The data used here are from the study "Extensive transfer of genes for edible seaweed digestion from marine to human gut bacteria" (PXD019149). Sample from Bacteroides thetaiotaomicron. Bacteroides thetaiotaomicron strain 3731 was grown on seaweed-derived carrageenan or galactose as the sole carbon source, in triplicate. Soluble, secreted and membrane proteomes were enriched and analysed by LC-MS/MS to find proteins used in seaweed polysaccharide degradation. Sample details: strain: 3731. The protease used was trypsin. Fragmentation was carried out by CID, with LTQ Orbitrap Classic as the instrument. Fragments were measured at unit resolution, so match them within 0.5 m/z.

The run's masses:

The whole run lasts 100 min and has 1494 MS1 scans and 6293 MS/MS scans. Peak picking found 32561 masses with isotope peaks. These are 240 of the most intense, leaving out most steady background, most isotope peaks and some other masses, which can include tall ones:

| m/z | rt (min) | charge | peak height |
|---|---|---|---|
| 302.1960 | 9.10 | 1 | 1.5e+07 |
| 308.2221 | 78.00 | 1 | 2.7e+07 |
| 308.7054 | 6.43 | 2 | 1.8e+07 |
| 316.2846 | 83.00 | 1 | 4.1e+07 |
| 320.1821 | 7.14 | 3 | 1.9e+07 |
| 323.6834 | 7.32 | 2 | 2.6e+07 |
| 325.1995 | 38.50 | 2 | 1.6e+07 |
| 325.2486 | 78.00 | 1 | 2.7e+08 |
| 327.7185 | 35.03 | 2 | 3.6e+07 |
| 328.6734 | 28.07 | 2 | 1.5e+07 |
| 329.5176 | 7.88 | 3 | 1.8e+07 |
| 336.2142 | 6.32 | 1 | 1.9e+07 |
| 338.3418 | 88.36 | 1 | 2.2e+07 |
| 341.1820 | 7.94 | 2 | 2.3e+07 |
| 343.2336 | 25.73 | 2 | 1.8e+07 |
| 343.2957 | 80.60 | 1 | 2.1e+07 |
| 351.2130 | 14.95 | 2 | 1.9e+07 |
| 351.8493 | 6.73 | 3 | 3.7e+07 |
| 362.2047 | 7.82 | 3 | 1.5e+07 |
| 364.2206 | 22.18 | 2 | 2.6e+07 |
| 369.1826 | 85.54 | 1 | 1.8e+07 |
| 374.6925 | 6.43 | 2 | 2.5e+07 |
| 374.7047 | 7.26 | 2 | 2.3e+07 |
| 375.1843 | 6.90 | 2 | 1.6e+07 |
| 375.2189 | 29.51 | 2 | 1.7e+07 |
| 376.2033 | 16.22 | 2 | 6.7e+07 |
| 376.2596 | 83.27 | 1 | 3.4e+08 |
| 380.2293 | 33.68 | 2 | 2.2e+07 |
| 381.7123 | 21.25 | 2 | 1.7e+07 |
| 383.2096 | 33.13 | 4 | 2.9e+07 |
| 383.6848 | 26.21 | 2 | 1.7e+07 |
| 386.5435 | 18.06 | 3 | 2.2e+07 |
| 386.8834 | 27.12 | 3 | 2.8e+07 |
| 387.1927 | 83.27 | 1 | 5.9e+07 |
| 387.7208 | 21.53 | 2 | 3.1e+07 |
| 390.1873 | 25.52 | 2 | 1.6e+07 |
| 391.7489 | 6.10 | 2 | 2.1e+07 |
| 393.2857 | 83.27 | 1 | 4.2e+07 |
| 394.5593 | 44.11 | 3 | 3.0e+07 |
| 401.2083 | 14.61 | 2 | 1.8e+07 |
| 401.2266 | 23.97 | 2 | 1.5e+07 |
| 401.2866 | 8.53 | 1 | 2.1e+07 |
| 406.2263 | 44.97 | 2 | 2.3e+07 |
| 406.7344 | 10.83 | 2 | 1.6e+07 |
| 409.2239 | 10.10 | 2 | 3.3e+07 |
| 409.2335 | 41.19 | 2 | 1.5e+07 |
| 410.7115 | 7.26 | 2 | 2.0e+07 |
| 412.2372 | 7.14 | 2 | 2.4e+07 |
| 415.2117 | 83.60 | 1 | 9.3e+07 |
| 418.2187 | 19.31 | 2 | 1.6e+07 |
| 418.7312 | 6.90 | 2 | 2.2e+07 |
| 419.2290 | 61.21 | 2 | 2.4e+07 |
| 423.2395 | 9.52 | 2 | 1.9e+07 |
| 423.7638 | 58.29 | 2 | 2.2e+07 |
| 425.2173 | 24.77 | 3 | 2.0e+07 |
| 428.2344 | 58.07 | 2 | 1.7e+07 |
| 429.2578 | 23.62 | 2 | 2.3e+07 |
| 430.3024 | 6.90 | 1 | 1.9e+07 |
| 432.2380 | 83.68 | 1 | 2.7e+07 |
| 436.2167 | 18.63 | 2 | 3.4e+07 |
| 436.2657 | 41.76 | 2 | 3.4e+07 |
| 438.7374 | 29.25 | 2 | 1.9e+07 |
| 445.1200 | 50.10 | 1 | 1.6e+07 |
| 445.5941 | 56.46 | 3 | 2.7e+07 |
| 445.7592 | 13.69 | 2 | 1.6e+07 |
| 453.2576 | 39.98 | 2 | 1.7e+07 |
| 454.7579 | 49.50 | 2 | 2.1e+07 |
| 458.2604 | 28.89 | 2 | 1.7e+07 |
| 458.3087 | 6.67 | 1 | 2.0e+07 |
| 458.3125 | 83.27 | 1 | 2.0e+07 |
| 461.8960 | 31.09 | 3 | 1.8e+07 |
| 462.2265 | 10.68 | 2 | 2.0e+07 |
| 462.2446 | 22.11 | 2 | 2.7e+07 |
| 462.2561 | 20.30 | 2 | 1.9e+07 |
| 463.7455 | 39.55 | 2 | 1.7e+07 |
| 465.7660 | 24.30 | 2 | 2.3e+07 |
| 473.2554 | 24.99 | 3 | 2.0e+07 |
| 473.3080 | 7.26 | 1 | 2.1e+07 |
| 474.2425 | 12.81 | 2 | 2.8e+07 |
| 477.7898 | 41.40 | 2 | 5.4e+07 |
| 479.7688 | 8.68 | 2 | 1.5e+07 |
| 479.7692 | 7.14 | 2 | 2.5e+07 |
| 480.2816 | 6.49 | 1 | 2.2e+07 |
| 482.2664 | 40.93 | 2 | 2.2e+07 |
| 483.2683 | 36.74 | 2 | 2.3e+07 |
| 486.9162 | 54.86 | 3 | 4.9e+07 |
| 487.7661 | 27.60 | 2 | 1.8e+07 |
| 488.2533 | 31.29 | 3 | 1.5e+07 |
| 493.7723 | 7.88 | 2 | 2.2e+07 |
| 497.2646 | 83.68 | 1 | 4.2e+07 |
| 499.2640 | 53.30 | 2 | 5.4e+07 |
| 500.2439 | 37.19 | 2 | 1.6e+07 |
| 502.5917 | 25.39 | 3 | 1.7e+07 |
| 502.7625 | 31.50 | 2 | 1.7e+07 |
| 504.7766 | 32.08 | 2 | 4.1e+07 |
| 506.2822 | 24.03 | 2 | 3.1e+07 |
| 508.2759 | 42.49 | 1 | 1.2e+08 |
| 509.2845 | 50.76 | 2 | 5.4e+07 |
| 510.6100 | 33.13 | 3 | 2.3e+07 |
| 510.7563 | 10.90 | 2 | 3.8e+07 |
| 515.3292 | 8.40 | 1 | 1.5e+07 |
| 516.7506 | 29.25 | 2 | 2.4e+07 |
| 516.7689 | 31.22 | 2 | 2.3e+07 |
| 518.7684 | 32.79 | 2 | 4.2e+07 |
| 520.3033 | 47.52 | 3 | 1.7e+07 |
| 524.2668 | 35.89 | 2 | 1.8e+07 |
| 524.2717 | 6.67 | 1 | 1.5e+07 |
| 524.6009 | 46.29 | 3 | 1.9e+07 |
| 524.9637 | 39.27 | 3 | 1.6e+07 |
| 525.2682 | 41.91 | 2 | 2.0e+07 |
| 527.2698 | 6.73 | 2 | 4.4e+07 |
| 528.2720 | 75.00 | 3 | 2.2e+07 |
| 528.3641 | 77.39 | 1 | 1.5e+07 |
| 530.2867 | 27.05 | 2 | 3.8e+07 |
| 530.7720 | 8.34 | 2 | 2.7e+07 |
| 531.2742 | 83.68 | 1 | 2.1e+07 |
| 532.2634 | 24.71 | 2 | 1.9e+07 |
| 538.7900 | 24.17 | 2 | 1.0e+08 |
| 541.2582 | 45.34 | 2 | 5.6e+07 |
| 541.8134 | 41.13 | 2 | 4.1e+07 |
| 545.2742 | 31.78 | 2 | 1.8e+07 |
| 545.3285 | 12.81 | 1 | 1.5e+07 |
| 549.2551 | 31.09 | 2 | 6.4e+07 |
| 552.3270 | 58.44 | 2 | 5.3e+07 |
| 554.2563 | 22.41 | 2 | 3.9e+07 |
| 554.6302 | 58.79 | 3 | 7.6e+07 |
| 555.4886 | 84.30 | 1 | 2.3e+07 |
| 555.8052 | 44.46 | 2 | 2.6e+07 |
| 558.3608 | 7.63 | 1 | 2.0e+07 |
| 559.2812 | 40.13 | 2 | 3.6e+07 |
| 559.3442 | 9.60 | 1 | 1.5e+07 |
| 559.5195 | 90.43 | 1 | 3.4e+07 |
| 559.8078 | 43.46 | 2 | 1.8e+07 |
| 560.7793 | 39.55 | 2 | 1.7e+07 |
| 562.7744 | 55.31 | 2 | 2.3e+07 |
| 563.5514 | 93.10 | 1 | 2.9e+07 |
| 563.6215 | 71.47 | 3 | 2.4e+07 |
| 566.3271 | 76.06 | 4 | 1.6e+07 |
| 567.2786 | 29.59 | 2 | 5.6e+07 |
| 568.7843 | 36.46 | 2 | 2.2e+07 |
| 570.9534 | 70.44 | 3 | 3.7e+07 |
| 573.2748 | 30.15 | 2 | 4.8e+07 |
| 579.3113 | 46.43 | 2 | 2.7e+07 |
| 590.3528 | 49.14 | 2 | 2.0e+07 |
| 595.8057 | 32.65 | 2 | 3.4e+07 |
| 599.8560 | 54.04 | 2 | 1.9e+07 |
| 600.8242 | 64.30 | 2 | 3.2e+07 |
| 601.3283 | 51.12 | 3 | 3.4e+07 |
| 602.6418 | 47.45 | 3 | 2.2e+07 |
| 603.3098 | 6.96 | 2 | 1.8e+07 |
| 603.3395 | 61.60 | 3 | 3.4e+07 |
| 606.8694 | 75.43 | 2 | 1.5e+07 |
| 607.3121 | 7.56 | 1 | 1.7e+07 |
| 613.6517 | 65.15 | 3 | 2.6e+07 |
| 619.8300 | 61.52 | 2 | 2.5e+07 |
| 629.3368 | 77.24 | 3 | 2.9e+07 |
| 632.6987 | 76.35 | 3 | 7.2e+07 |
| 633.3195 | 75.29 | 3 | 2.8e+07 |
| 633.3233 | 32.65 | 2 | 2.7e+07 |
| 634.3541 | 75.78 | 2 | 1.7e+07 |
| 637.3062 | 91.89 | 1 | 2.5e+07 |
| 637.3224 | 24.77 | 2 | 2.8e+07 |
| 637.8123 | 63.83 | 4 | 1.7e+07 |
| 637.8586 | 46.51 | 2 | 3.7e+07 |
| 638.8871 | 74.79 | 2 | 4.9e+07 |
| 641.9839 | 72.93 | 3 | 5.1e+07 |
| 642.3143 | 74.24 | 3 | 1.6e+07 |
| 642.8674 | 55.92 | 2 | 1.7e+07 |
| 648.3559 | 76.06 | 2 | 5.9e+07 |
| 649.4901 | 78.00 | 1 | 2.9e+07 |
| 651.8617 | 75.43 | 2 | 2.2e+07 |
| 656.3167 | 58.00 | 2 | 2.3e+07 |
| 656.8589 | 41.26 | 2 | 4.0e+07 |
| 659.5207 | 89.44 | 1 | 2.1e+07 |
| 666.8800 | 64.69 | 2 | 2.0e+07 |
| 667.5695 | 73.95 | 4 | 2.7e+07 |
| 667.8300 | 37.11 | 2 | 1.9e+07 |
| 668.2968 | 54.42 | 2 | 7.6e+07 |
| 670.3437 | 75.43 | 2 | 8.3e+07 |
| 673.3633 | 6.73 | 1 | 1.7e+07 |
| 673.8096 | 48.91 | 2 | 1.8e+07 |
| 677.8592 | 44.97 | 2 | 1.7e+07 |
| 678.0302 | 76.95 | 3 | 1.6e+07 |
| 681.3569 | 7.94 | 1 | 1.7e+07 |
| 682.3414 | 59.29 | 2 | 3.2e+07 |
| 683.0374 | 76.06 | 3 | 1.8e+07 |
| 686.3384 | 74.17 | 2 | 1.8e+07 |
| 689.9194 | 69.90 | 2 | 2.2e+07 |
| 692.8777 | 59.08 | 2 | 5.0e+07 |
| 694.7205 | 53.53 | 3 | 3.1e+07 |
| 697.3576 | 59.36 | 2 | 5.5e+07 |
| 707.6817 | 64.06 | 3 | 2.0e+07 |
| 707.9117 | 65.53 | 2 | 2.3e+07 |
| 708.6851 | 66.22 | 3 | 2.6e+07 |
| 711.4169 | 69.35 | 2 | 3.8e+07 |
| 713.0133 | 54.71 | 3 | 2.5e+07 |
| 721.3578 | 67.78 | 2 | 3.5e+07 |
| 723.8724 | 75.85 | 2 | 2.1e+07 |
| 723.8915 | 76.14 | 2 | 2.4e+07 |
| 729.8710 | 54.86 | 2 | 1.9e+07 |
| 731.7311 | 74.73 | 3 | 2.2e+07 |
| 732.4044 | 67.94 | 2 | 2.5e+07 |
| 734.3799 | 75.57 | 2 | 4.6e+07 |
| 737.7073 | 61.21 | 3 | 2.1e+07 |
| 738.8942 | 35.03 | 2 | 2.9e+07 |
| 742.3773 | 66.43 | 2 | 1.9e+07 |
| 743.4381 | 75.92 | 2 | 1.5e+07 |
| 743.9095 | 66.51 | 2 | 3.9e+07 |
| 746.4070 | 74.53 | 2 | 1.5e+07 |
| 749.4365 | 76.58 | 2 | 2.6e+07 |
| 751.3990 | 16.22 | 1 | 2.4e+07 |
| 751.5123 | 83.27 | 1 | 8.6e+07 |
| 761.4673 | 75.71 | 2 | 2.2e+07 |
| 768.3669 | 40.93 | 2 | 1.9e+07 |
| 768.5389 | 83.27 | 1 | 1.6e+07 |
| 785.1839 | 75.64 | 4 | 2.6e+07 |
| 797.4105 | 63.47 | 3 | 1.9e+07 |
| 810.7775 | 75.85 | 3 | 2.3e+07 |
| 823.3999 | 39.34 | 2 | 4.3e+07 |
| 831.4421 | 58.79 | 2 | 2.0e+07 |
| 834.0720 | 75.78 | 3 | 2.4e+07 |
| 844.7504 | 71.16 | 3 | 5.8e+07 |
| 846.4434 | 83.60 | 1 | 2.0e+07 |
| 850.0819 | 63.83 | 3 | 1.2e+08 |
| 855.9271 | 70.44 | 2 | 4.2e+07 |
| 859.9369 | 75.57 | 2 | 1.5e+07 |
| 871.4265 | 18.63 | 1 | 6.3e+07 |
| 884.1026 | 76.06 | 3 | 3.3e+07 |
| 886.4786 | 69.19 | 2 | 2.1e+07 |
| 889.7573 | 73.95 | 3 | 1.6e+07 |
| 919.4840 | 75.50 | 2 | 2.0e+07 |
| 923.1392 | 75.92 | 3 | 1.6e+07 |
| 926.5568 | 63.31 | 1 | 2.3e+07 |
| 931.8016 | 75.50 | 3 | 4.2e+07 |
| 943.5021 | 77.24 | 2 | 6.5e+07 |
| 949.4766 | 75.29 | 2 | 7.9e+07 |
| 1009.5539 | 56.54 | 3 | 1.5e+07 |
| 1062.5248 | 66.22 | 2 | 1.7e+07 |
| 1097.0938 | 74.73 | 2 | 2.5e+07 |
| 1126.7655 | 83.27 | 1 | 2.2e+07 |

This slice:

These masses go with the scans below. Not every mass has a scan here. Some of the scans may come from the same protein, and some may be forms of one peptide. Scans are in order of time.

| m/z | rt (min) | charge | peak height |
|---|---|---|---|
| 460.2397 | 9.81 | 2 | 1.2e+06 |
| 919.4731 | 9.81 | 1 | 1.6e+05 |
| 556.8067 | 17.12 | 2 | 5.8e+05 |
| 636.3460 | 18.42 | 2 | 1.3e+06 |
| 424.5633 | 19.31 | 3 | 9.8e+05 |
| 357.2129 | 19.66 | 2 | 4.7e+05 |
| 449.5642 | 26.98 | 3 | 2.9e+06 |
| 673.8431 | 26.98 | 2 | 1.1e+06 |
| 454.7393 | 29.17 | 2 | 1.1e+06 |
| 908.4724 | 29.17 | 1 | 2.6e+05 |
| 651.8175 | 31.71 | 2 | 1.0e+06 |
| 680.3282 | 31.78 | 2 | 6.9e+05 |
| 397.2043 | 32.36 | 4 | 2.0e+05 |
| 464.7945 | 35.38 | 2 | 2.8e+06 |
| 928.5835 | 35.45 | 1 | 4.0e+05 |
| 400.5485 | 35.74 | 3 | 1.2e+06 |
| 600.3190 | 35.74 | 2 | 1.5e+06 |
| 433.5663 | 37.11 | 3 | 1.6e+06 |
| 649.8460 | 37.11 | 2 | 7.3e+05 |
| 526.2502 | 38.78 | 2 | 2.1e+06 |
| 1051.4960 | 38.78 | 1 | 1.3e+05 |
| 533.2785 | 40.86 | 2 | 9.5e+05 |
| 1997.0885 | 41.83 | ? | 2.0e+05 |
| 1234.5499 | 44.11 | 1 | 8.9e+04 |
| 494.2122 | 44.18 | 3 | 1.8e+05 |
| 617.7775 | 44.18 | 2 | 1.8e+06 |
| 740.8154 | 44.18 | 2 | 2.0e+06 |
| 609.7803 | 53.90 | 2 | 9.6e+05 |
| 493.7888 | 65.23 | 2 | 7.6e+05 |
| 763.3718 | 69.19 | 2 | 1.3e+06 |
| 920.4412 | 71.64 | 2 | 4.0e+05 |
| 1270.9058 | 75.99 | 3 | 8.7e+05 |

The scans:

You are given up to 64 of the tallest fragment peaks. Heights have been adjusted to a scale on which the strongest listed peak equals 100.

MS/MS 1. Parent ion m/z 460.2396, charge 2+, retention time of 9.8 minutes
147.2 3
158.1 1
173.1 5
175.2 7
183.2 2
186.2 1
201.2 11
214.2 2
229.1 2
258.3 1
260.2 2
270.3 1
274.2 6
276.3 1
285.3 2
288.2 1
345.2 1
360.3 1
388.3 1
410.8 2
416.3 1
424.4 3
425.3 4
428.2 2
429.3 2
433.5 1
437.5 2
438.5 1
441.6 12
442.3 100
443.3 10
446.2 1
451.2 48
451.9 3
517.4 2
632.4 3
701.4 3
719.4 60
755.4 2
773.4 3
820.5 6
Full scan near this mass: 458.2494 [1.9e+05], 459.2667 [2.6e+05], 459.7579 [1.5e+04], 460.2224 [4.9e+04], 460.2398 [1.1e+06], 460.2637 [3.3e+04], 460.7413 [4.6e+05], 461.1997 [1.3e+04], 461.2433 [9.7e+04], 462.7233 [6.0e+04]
Likeliest peptide: VTSDEQIK - firm, 99%
Marked peaks:
719.4	y6
451.2	precursor-H2O²⁺
201.2	b2
820.5	y7
173.1	a2
773.4	b7
701.4	y6-H2O
147.2	y1
632.4	y5

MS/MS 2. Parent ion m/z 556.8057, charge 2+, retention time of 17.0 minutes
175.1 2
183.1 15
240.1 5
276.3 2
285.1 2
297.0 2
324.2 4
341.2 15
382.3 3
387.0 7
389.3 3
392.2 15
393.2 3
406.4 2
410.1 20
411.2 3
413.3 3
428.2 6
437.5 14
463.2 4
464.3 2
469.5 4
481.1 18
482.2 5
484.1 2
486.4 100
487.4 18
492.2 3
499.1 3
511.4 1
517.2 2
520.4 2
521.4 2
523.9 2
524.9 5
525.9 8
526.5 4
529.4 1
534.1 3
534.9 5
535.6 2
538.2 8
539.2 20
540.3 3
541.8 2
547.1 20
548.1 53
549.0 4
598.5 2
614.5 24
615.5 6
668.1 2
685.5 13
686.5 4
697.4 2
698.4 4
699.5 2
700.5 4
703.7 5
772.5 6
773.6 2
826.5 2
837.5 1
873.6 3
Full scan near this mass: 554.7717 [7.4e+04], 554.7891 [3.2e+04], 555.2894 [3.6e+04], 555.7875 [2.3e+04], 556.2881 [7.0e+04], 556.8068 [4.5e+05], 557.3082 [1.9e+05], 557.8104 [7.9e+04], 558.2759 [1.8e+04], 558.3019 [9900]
Likeliest peptide: [-17.0265]-QQTSAKPLTR - firm, 99%
Marked peaks:
486.4	y4
548.1	precursor-H2O²⁺
614.5	y5
410.1	b4-H2O
481.1	b5-H2O
487.4	y4 isotope
341.2	b3
437.5	y8²⁺
685.5	y6
772.5	y7
428.2	b4
615.5	y5 isotope
240.1	b2
686.5	y6 isotope
324.2	b3-NH3
389.3	y3
873.6	y8
773.6	y7 isotope
175.1	y1

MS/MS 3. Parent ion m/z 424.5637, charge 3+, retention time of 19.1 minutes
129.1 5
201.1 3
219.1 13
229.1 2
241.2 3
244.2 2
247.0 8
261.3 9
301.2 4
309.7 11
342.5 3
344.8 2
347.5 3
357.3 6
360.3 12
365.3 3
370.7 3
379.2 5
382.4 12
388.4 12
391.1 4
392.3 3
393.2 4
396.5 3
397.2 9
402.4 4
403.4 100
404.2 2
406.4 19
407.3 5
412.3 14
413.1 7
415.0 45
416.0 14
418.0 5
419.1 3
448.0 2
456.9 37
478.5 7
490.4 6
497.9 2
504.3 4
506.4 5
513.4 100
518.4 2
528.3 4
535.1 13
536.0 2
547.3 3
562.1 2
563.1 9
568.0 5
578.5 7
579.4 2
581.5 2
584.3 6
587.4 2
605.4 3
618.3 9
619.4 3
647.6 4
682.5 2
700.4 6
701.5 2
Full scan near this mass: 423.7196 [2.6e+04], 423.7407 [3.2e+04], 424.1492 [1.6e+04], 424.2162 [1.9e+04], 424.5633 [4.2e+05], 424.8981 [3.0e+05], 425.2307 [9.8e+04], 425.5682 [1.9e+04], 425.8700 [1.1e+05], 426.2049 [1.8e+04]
Likeliest peptide: M[+15.9949]VLATRPPENK - firm, 98%
Marked peaks:
513.4	y9²⁺
456.9	y8²⁺
412.3	y7-H2O²⁺
219.1	a2
360.3	b3
261.3	y2
563.1	y10²⁺
584.3	y5

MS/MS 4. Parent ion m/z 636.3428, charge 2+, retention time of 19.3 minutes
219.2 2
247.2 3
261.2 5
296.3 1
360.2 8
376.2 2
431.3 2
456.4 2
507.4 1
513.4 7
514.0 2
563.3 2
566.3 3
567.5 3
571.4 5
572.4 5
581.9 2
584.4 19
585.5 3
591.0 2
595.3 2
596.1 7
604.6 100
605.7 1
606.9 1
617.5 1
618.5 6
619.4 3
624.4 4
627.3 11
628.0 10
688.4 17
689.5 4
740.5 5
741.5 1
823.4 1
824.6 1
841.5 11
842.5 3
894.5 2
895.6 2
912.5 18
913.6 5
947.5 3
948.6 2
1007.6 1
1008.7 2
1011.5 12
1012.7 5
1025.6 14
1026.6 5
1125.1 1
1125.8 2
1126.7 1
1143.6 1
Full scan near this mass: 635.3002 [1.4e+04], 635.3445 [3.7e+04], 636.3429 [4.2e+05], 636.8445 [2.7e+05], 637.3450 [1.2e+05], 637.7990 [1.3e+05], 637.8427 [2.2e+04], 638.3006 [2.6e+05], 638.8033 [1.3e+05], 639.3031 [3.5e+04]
The same neutral mass as scan 3, in a different charge state and at about the same time. Recurring here: scan 3's b3, y2, y5 and y9²⁺.
Likeliest peptide: M[+15.9949]VLATRPPENK - firm, 99%
Marked peaks:
584.4	y5
912.5	y8
688.4	b6
1025.6	y9
1011.5	b9
627.3	precursor-H2O²⁺
841.5	y7
360.2	b3
513.4	y9²⁺
913.6	y8 isotope
261.2	y2
1026.6	y9 isotope
1012.7	b9 isotope
740.5	y6
689.5	b6 isotope
566.3	y5-H2O
585.5	y5 isotope
247.2	b2
842.5	y7 isotope
894.5	y8-H2O
219.2	a2
431.3	b4
741.5	y6 isotope

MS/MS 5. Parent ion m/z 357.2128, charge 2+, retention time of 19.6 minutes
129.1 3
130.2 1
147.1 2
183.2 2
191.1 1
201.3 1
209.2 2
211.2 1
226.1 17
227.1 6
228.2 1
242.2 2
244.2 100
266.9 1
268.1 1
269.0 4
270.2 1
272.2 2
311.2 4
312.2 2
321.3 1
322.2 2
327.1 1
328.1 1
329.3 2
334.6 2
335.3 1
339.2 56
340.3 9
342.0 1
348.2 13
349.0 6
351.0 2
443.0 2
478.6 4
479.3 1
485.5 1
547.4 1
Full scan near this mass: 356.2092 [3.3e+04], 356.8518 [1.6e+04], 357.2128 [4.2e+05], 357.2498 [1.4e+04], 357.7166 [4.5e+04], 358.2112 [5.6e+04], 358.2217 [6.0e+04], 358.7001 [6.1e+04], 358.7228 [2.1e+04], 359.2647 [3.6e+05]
Likeliest peptide: no confident match

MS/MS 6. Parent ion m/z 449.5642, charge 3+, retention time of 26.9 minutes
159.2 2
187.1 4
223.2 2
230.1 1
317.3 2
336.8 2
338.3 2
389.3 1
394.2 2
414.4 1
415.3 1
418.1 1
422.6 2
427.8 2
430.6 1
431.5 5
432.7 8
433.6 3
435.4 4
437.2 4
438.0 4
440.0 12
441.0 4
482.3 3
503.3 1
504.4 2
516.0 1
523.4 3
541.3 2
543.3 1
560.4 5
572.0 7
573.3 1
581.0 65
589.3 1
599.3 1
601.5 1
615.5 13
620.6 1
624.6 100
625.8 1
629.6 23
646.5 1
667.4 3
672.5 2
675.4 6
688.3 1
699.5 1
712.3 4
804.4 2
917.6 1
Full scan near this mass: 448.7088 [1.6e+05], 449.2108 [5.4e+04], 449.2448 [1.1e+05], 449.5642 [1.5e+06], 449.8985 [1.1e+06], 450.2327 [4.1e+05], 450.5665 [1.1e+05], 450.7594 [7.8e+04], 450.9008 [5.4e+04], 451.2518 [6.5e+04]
Likeliest peptide: VSDKIEDGADAVK - firm, 99%
Marked peaks:
624.6	y12²⁺
581.0	y11²⁺
615.5	y12-H2O²⁺
572.0	y11-H2O²⁺
675.4	y7
560.4	y6
187.1	b2
523.4	y10²⁺
317.3	y3
336.8	b6²⁺
672.5	b6
338.3	y7²⁺
917.6	y9

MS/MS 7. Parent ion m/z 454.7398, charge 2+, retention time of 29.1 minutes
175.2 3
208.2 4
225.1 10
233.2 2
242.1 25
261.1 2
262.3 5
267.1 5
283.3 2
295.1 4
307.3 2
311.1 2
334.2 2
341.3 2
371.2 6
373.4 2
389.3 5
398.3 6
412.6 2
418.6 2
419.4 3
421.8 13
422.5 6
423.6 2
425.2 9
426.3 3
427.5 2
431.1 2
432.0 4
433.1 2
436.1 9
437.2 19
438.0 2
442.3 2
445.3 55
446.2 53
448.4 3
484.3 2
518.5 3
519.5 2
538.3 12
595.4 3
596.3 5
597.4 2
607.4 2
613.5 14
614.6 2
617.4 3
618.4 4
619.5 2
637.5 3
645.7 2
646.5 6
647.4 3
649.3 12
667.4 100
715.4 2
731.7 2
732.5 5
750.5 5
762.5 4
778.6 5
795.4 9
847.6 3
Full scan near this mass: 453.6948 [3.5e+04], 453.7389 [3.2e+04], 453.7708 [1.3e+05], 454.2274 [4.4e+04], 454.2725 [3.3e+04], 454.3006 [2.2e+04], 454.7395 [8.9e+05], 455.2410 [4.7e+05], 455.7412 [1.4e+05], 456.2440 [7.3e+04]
Likeliest peptide: LQELYDK - firm, 99%
Marked peaks:
667.4	y5
445.3	precursor-H2O²⁺
242.1	b2
538.3	y4
649.3	y5-H2O
225.1	b2-NH3
795.4	y6
425.2	y3
398.3	y6²⁺
371.2	b3
262.3	y2
762.5	b6
426.3	y3 isotope

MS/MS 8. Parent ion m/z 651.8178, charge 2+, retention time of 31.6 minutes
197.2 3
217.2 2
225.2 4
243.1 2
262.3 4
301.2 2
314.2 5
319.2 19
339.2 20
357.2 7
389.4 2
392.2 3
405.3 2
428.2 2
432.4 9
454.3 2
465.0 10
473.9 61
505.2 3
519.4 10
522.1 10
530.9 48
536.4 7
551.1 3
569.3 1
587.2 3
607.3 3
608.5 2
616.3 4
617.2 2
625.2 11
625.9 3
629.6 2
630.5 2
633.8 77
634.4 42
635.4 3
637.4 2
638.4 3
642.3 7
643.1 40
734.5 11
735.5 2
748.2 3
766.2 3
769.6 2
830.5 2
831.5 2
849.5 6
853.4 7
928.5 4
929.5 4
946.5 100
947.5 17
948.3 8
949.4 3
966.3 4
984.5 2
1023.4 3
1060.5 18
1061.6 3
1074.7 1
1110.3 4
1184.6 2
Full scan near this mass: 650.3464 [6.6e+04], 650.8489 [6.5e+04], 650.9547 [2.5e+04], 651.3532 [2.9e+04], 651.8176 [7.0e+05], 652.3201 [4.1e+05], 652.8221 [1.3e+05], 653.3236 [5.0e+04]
Likeliest peptide: ELNPDTNSLGSR - firm, 99%
Marked peaks:
946.5	y9
473.9	y9²⁺
530.9	y10²⁺
643.1	precursor-H2O²⁺
339.2	b3-H2O
319.2	y3
1060.5	y10
947.5	y9 isotope
734.5	y7
465.0	y9-H2O²⁺
522.1	y10-H2O²⁺
519.4	y5
432.4	y4
357.2	b3
853.4	b8-H2O
849.5	y8
929.5	y9-NH3
262.3	y2
928.5	y9-H2O
616.3	y6-NH3
225.2	b2-H2O
1061.6	y10 isotope
984.5	b9
831.5	y8-H2O
243.1	b2
735.5	y7 isotope
454.3	b4
617.2	y6-NH3 isotope
569.3	b5

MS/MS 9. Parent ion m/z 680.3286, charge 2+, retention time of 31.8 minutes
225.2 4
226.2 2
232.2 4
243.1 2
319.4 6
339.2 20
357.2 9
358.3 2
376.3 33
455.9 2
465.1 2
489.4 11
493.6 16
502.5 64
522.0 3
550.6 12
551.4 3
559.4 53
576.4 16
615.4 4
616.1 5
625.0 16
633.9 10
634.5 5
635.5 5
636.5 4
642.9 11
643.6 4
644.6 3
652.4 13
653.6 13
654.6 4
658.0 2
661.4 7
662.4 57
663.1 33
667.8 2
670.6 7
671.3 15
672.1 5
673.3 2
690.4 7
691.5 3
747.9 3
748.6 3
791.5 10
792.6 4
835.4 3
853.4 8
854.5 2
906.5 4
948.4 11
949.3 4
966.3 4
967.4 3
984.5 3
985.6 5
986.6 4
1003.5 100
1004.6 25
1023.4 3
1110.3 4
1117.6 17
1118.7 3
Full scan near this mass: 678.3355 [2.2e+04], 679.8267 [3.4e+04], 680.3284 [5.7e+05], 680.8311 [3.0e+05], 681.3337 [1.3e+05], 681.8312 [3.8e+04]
Against scan 8, the neutral mass is about 57.02 Da heavier. The peaks in common include that scan's b2, b3 and b9. Moved by the same mass: that scan's y2 to 319.4 (y3 here), y3 to 376.3 (y4 here), y4 to 489.4 (y5 here), y5 to 576.4 (y6 here), y7 to 791.5 (y8 here).
Likeliest peptide: ELNPDTNSLGSRG - firm, 99%
Marked peaks:
1003.5	y10
502.5	y10²⁺
559.4	y11²⁺
376.3	y4
1004.6	y10 isotope
339.2	b3-H2O
1117.6	y11
576.4	y6
671.3	precursor-H2O²⁺
652.4	b6-H2O
642.9	b12²⁺
489.4	y5
791.5	y8
357.2	b3
853.4	b8-H2O
690.4	y7
319.4	y3
985.6	y10-H2O
232.2	y2
906.5	y9
225.2	b2-H2O
792.6	y8 isotope
691.5	y7 isotope
1118.7	y11 isotope
984.5	b9
673.3	y7-NH3
243.1	b2

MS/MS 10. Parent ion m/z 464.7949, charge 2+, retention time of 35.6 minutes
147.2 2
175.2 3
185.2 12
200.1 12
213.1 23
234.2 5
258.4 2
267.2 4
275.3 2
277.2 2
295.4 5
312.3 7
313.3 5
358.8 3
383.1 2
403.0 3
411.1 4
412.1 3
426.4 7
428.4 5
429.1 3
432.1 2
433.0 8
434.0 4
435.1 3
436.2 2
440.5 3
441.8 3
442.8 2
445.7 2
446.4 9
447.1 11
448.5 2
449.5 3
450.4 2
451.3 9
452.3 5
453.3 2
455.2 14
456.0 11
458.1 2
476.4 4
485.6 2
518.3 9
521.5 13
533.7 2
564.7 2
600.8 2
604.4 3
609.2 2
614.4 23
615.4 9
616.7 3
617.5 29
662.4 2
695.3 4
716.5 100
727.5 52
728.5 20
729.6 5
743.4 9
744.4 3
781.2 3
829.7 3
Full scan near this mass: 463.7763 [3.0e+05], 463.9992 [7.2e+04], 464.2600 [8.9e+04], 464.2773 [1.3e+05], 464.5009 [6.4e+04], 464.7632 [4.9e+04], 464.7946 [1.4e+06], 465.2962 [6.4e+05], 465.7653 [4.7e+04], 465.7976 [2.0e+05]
Likeliest peptide: VLVVNVASK - firm, 98%
Marked peaks:
716.5	y7
617.5	y6
213.1	b2
185.2	a2
518.3	y5
312.3	b3
234.2	y2
358.8	y7²⁺
829.7	y8
147.2	y1

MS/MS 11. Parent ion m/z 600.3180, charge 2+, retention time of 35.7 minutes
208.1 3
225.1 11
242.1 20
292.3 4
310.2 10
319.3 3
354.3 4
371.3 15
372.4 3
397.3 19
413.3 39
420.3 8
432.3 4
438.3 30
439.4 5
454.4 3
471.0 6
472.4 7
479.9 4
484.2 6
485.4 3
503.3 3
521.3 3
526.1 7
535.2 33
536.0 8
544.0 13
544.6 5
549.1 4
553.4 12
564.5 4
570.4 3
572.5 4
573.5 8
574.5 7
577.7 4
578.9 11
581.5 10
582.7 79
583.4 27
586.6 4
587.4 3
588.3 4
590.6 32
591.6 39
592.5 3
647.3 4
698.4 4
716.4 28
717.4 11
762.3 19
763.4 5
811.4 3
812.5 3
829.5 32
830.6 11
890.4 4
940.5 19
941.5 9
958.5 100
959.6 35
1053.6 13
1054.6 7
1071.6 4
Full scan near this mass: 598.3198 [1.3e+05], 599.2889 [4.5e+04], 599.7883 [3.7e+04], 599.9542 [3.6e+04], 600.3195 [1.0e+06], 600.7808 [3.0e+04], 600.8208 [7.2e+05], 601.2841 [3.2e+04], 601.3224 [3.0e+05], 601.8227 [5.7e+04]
Relative to scan 7, the neutral mass is about 291.16 Da heavier. Recurring here: that scan's b2, b3 and b6. Moved by the same mass, divided by the ion's charge: that scan's y2 to 553.4 (y4 here), y3 to 716.4 (y5 here), y4 to 829.5 (y6 here), y5 to 958.5 (y7 here), y6²⁺ to 544.0 (y8²⁺ here).
Likeliest peptide: LQELYDKYK - firm, 99%
Marked peaks:
958.5	y7
591.6	precursor-H2O²⁺
959.6	y7 isotope
829.5	y6
438.3	y3
716.4	y5
242.1	b2
940.5	y7-H2O
762.3	b6
371.3	b3
1053.6	b8
544.0	y8²⁺
553.4	y4
830.6	y6 isotope
225.1	b2-NH3
717.4	y5 isotope
310.2	y2
420.3	y3-H2O
1054.6	b8 isotope
484.2	b4
763.4	b6 isotope
439.4	y3 isotope
698.4	y5-H2O
292.3	y2-H2O
479.9	y7²⁺
647.3	b5
354.3	b3-NH3
890.4	b7
812.5	y6-NH3
372.4	b3 isotope
811.4	y6-H2O

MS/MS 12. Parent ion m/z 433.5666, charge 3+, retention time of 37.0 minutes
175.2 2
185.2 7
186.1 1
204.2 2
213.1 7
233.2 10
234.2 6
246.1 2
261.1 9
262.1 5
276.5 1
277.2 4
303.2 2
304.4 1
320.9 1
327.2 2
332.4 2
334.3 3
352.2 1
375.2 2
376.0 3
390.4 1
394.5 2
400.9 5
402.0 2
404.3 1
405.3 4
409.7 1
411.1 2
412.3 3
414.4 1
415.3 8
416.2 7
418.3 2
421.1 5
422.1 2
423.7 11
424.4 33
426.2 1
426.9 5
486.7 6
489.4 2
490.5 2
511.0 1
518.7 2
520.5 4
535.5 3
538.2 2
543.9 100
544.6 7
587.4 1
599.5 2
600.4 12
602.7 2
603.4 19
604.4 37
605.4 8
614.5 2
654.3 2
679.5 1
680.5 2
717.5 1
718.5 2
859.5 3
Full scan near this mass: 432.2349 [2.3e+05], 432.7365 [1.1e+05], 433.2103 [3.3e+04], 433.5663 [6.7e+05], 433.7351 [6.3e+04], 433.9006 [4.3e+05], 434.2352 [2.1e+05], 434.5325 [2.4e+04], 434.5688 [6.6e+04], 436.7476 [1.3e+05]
Likeliest peptide: VLNIANENHFK - good, 95%
Marked peaks:
543.9	y9²⁺
600.4	y10²⁺
213.1	b2
185.2	a2
486.7	y8²⁺
277.2	y2-NH3
412.3	a4
859.5	y7

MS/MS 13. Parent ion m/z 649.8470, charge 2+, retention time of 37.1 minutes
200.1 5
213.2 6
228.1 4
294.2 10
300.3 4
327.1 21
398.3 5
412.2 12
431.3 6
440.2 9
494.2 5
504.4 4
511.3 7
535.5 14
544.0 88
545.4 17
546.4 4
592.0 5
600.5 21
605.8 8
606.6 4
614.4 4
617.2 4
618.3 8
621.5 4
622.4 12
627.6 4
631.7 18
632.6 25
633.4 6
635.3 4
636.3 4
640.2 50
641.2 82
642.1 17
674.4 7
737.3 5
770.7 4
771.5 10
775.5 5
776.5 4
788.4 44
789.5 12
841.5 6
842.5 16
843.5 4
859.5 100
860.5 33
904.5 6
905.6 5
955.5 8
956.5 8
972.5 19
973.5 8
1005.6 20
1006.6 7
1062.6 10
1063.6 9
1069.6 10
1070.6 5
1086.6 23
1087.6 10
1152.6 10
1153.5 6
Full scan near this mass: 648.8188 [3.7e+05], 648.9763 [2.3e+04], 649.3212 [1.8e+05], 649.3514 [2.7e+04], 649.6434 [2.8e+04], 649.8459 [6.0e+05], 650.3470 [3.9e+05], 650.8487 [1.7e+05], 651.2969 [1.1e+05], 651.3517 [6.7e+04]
Same neutral mass as scan 12, at another charge and at about the same time. Shared peaks include that scan's b2, y7, y9²⁺ and y10²⁺.
Likeliest peptide: VLNIANENHFK - firm, 99%
Marked peaks:
859.5	y7
544.0	y9²⁺
641.2	precursor-H2O²⁺
788.4	y6
860.5	y7 isotope
1086.6	y9
327.1	b3
600.5	y10²⁺
1005.6	b9
972.5	y8
545.4	y4
842.5	y7-NH3
789.5	y6 isotope
1152.6	b10
1087.6	y9 isotope
1069.6	y9-NH3
771.5	y6-NH3
294.2	y2
973.5	y8 isotope
955.5	y8-NH3
674.4	y5
1006.6	b9 isotope
511.3	b5
1153.5	b10 isotope
841.5	y7-H2O
431.3	y3
213.2	b2
1070.6	y9-NH3 isotope
843.5	y7-NH3 isotope
546.4	y4 isotope

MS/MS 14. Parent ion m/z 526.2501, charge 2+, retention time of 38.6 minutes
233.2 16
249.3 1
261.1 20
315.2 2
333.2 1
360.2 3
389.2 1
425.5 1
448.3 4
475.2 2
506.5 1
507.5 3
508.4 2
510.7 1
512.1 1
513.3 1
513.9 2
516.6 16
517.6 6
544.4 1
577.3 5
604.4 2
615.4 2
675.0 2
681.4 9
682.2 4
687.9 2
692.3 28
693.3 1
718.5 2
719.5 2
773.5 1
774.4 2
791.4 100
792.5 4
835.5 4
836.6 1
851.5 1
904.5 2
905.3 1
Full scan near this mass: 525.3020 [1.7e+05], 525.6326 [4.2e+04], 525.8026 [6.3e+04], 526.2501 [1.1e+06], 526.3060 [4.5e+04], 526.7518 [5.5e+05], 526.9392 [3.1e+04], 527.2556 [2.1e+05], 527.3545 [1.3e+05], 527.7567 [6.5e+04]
Likeliest peptide: FLVDEN[+0.9840]GEK - firm, 99%
Marked peaks:
791.4	y7
692.3	y6
261.1	b2
233.2	a2
577.3	y5
792.5	y7 isotope
448.3	y4
360.2	b3
774.4	y7-NH3
904.5	y8
475.2	b4
315.2	y3-H2O
905.3	y8 isotope
693.3	y6 isotope
333.2	y3

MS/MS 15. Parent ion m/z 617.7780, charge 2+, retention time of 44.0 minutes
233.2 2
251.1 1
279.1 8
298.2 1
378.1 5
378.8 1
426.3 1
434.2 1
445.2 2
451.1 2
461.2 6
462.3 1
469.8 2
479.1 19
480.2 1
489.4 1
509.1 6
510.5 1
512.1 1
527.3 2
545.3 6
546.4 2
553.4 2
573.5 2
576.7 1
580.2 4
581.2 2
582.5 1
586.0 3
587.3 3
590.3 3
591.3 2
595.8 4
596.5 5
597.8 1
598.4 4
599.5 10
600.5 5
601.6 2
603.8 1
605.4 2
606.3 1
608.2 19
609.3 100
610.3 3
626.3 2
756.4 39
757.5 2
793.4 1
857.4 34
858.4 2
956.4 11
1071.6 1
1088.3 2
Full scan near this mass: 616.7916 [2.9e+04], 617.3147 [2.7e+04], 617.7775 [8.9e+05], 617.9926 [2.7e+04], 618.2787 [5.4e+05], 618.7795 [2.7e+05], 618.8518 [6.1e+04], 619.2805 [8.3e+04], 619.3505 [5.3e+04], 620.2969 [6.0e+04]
Likeliest peptide: YDVTFPM[+15.9949]M[+15.9949]AK - firm, 99%
Marked peaks:
609.3	y5
756.4	y6
857.4	y7
479.1	b4 or y8²⁺
608.2	b5-H2O
956.4	y8
279.1	b2
461.2	b4-H2O
378.1	b3
598.4	a5
610.3	y5 isotope
527.3	y9-H2O²⁺
757.5	y6 isotope
858.4	y7 isotope
462.3	b4-H2O isotope

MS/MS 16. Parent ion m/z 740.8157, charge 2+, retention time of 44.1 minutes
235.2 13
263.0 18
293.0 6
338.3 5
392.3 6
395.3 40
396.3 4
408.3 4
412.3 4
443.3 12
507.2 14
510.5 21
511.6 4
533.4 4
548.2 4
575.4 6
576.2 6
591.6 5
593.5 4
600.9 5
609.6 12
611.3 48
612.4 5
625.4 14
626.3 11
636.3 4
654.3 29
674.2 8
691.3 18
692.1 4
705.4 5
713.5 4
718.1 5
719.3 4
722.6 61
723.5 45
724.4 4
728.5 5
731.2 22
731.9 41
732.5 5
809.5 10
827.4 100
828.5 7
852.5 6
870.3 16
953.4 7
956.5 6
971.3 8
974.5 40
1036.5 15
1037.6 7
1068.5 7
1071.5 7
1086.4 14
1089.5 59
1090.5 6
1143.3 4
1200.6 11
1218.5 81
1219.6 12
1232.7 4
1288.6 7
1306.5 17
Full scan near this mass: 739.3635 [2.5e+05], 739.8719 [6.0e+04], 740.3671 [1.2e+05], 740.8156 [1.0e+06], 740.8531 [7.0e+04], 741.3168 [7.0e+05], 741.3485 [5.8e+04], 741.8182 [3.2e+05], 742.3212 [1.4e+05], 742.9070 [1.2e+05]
Likeliest peptide: VYEDFSETDGYR - firm, 99%
Marked peaks:
827.4	y7
1218.5	y10
1089.5	y9
611.3	y5
731.9	precursor-H2O²⁺
395.3	y3
974.5	y8
654.3	b5
510.5	y4
263.0	b2
691.3	y11²⁺
1306.5	b11
870.3	b7
1086.4	b9
507.2	b4
235.2	a2
609.6	y10²⁺
1219.6	y10 isotope
1200.6	y10-H2O
809.5	y7-H2O
971.3	b8
953.4	b8-H2O
828.5	y7 isotope
1288.6	b11-H2O
1071.5	y9-H2O
1068.5	b9-H2O
392.3	b3
1090.5	y9 isotope
956.5	y8-H2O
852.5	b7-H2O
612.4	y5 isotope
338.3	y2
636.3	b5-H2O
396.3	y3 isotope
511.6	y4 isotope
1143.3	b10

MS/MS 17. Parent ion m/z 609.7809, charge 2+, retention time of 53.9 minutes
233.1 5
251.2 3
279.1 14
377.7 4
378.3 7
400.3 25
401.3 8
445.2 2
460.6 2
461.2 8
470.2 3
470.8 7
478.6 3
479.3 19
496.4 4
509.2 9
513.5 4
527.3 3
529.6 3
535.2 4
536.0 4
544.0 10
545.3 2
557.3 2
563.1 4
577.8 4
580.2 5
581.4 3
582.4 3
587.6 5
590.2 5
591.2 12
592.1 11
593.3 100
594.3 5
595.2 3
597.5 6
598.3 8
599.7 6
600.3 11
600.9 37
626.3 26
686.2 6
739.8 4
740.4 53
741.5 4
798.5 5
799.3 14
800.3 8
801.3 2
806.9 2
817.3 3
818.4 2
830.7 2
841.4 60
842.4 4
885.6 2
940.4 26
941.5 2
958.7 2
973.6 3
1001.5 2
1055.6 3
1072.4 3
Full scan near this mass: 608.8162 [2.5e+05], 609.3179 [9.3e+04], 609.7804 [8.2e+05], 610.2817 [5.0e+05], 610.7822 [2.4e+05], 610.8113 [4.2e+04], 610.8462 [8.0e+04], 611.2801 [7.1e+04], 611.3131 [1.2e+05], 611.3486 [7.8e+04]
Relative to scan 15, the neutral mass is about 15.99 Da lighter. The peaks in common include that scan's b2 and b3. Moved by the same mass: scan 15's y5 to 593.3, y6 to 740.4, y7 to 841.4, y8 to 940.4.
Likeliest peptide: YDVTFPM[+15.9949]MAK - tentative, 55%; or YDVTFPMM[+15.9949]AK - tentative, 40%
Localization is not certain.
Marked peaks (first sequence):
593.3	y5
841.4	y7
740.4	y6
600.9	precursor-H2O²⁺
940.4	y8
626.3	b5
479.3	b4
279.1	b2
461.2	b4-H2O
598.3	a5
378.3	b3
594.3	y5 isotope
496.4	y4
741.5	y6 isotope
1055.6	y9
1001.5	b8
941.5	y8 isotope

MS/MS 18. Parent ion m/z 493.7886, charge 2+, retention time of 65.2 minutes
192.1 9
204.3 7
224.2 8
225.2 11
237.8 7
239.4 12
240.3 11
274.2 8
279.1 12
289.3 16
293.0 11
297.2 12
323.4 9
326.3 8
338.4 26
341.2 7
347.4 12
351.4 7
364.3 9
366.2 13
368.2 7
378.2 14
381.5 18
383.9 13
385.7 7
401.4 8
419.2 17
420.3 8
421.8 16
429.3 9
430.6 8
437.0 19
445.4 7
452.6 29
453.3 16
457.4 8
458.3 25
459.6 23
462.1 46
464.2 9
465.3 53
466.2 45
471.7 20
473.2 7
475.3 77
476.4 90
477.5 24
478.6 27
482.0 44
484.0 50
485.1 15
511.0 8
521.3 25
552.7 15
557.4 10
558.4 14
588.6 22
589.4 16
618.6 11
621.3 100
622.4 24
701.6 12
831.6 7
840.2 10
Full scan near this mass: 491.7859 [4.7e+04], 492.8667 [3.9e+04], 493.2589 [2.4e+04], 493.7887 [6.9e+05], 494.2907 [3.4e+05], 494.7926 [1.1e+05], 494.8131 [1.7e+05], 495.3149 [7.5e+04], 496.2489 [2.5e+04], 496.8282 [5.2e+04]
Likeliest peptide: unidentified

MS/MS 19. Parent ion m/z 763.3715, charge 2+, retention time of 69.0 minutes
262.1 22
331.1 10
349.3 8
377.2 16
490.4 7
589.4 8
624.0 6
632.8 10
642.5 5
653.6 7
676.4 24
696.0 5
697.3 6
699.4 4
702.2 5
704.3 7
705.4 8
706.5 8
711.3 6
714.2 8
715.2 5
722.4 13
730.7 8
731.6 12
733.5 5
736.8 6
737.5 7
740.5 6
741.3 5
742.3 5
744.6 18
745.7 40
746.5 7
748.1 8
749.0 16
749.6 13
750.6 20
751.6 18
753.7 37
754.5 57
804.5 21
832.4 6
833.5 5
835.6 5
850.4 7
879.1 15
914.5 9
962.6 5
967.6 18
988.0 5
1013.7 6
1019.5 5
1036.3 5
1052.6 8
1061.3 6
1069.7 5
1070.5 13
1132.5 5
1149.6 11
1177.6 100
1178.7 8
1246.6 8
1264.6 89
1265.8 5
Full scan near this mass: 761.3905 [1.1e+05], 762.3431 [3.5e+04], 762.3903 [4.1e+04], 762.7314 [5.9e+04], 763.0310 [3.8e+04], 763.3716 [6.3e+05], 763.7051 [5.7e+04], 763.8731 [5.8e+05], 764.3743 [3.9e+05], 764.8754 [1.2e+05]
Likeliest peptide: NM[+15.9949]SPLYQWLTEK - firm, 99%
Marked peaks:
1177.6	y9
1264.6	y10
754.5	precursor-H2O²⁺
676.4	y5
262.1	b2
804.5	y6
967.6	y7
377.2	y3
722.4	b6
1149.6	b9
632.8	y10²⁺
331.1	b3-H2O
349.3	b3
706.5	y11²⁺
1246.6	y10-H2O
705.4	b6-NH3
589.4	y9²⁺
1178.7	y9 isotope
704.3	b6-H2O
850.4	b7
490.4	y4
832.4	b7-H2O
1132.5	b9-NH3
1019.5	b8-NH3
1265.8	y10 isotope

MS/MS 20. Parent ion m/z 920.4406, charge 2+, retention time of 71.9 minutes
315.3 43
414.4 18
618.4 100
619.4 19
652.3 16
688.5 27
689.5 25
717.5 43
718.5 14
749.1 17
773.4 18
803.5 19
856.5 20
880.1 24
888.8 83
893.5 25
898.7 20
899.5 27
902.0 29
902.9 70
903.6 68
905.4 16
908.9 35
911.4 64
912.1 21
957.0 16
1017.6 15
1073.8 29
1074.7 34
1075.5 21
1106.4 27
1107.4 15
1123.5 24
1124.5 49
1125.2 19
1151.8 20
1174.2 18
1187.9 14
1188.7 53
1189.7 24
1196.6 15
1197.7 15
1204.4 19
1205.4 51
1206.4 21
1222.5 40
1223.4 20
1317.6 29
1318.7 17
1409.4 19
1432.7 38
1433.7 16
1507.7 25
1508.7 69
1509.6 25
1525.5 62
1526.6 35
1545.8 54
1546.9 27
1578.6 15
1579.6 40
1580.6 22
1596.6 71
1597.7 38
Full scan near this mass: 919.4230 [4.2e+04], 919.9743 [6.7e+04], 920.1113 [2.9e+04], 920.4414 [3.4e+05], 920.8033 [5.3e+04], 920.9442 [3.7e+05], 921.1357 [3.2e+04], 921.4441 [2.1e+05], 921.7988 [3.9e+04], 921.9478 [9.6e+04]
Likeliest peptide: FM[+15.9949]IDENGNWVGFVAPK - firm, 99%
Marked peaks:
618.4	y6
1596.6	b14
903.6	y8
911.4	precursor-H2O²⁺
1525.5	b13
1545.8	y14
1188.7	y11
315.3	y3
717.5	y7
1222.5	b10
1432.7	y13
1597.7	b14 isotope
1526.6	b13 isotope
1074.7	y10
1317.6	y12
1546.9	y14 isotope
1106.4	b9-NH3
1507.7	b13-H2O
1189.7	y11 isotope
1123.5	b9
1075.5	y10 isotope
1223.4	b10 isotope
619.4	y6 isotope
414.4	y4
773.4	y14²⁺
749.1	b6-NH3
1318.7	y12 isotope
1433.7	y13 isotope
652.3	b5
1017.6	y9
1107.4	b9-NH3 isotope
1578.6	b14-H2O
718.5	y7 isotope

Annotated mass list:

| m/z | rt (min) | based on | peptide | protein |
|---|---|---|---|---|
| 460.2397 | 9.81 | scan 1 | VTSDEQIK | DUF4177 domain-containing protein (A0A6A2JU51) |
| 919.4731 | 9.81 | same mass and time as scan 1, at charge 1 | VTSDEQIK | DUF4177 domain-containing protein (A0A6A2JU51) |
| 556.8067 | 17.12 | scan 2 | [-17.0265]-QQTSAKPLTR | Biopolymer transporter ExbD (A0A0P0FKA5) |
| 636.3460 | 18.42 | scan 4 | M[+15.9949]VLATRPPENK | Biopolymer transporter ExbD (A0A0P0FKA5) |
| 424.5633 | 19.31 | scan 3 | M[+15.9949]VLATRPPENK | Biopolymer transporter ExbD (A0A0P0FKA5) |
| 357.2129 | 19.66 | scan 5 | unlabelled | - |
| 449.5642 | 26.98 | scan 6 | VSDKIEDGADAVK | YtxH domain-containing protein (A0A0P0EWX8) |
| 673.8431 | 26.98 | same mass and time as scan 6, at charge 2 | VSDKIEDGADAVK | YtxH domain-containing protein (A0A0P0EWX8) |
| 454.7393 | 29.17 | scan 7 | LQELYDK | Glutathione peroxidase (A0A679HFA0) |
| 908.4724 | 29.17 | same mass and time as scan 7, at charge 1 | LQELYDK | Glutathione peroxidase (A0A679HFA0) |
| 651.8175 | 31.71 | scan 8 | ELNPDTNSLGSR | Uncharacterized protein (A0A0P0ES49) |
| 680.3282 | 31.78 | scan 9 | ELNPDTNSLGSRG | Uncharacterized protein (A0A0P0ES49) |
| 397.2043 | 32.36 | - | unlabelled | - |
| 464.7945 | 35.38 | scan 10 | VLVVNVASK | Glutathione peroxidase (A0A679HFA0) |
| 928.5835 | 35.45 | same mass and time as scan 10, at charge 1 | VLVVNVASK | Glutathione peroxidase (A0A679HFA0) |
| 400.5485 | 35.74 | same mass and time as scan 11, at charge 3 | LQELYDKYK | Glutathione peroxidase (A0A679HFA0) |
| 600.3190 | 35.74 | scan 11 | LQELYDKYK | Glutathione peroxidase (A0A679HFA0) |
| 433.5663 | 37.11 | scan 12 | VLNIANENHFK | Biopolymer transporter ExbD (A0A0P0FKA5) |
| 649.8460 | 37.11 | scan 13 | VLNIANENHFK | Biopolymer transporter ExbD (A0A0P0FKA5) |
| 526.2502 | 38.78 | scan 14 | FLVDEN[+0.9840]GEK | DUF4177 domain-containing protein (A0A6A2JU51) |
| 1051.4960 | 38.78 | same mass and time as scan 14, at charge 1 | FLVDEN[+0.9840]GEK | DUF4177 domain-containing protein (A0A6A2JU51) |
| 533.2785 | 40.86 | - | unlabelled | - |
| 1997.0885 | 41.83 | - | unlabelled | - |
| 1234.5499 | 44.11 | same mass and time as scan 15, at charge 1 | YDVTFPM[+15.9949]M[+15.9949]AK | Glutathione peroxidase (A0A679HFA0) |
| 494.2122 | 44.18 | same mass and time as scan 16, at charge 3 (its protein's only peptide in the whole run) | VYEDFSETDGYR | DUF488 family protein (A0A6I0SG32) (rests on one peptide) |
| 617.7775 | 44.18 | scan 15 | YDVTFPM[+15.9949]M[+15.9949]AK | Glutathione peroxidase (A0A679HFA0) |
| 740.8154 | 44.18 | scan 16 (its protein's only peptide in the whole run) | VYEDFSETDGYR | DUF488 family protein (A0A6I0SG32) (rests on one peptide) |
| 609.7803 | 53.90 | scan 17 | YDVTFPM[+15.9949]MAK (site uncertain) | Glutathione peroxidase (A0A679HFA0) |
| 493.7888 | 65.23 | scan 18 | unlabelled | - |
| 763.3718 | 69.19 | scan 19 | NM[+15.9949]SPLYQWLTEK | Glutathione peroxidase (A0A679HFA0) |
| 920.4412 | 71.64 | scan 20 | FM[+15.9949]IDENGNWVGFVAPK | Glutathione peroxidase (A0A679HFA0) |
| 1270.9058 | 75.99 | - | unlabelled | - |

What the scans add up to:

- Scans 1 and 14: 2 peptides of DUF4177 domain-containing protein (GAN91_24110, A0A6A2JU51). These scans cover residues 59-67 and 113-120 of its 128 residues.
- Scans 2, 3, 4, 12 and 13: 3 peptides of Biopolymer transporter ExbD (DW011_22205, A0A0P0FKA5). These scans cover residues 50-59 and 117-138 of its 138 residues.
- Scans 7, 10, 11, 15, 17, 19 and 20: 6 peptides of Glutathione peroxidase (BatF92_04570, A0A679HFA0). These scans cover residues 41-49, 59-67, 100-109, 116-127 and 144-159 of its 174 residues.
- Scans 8 and 9: 2 peptides of Uncharacterized protein (DW011_05545, A0A0P0ES49). These scans cover residues 52-64 of its 64 residues.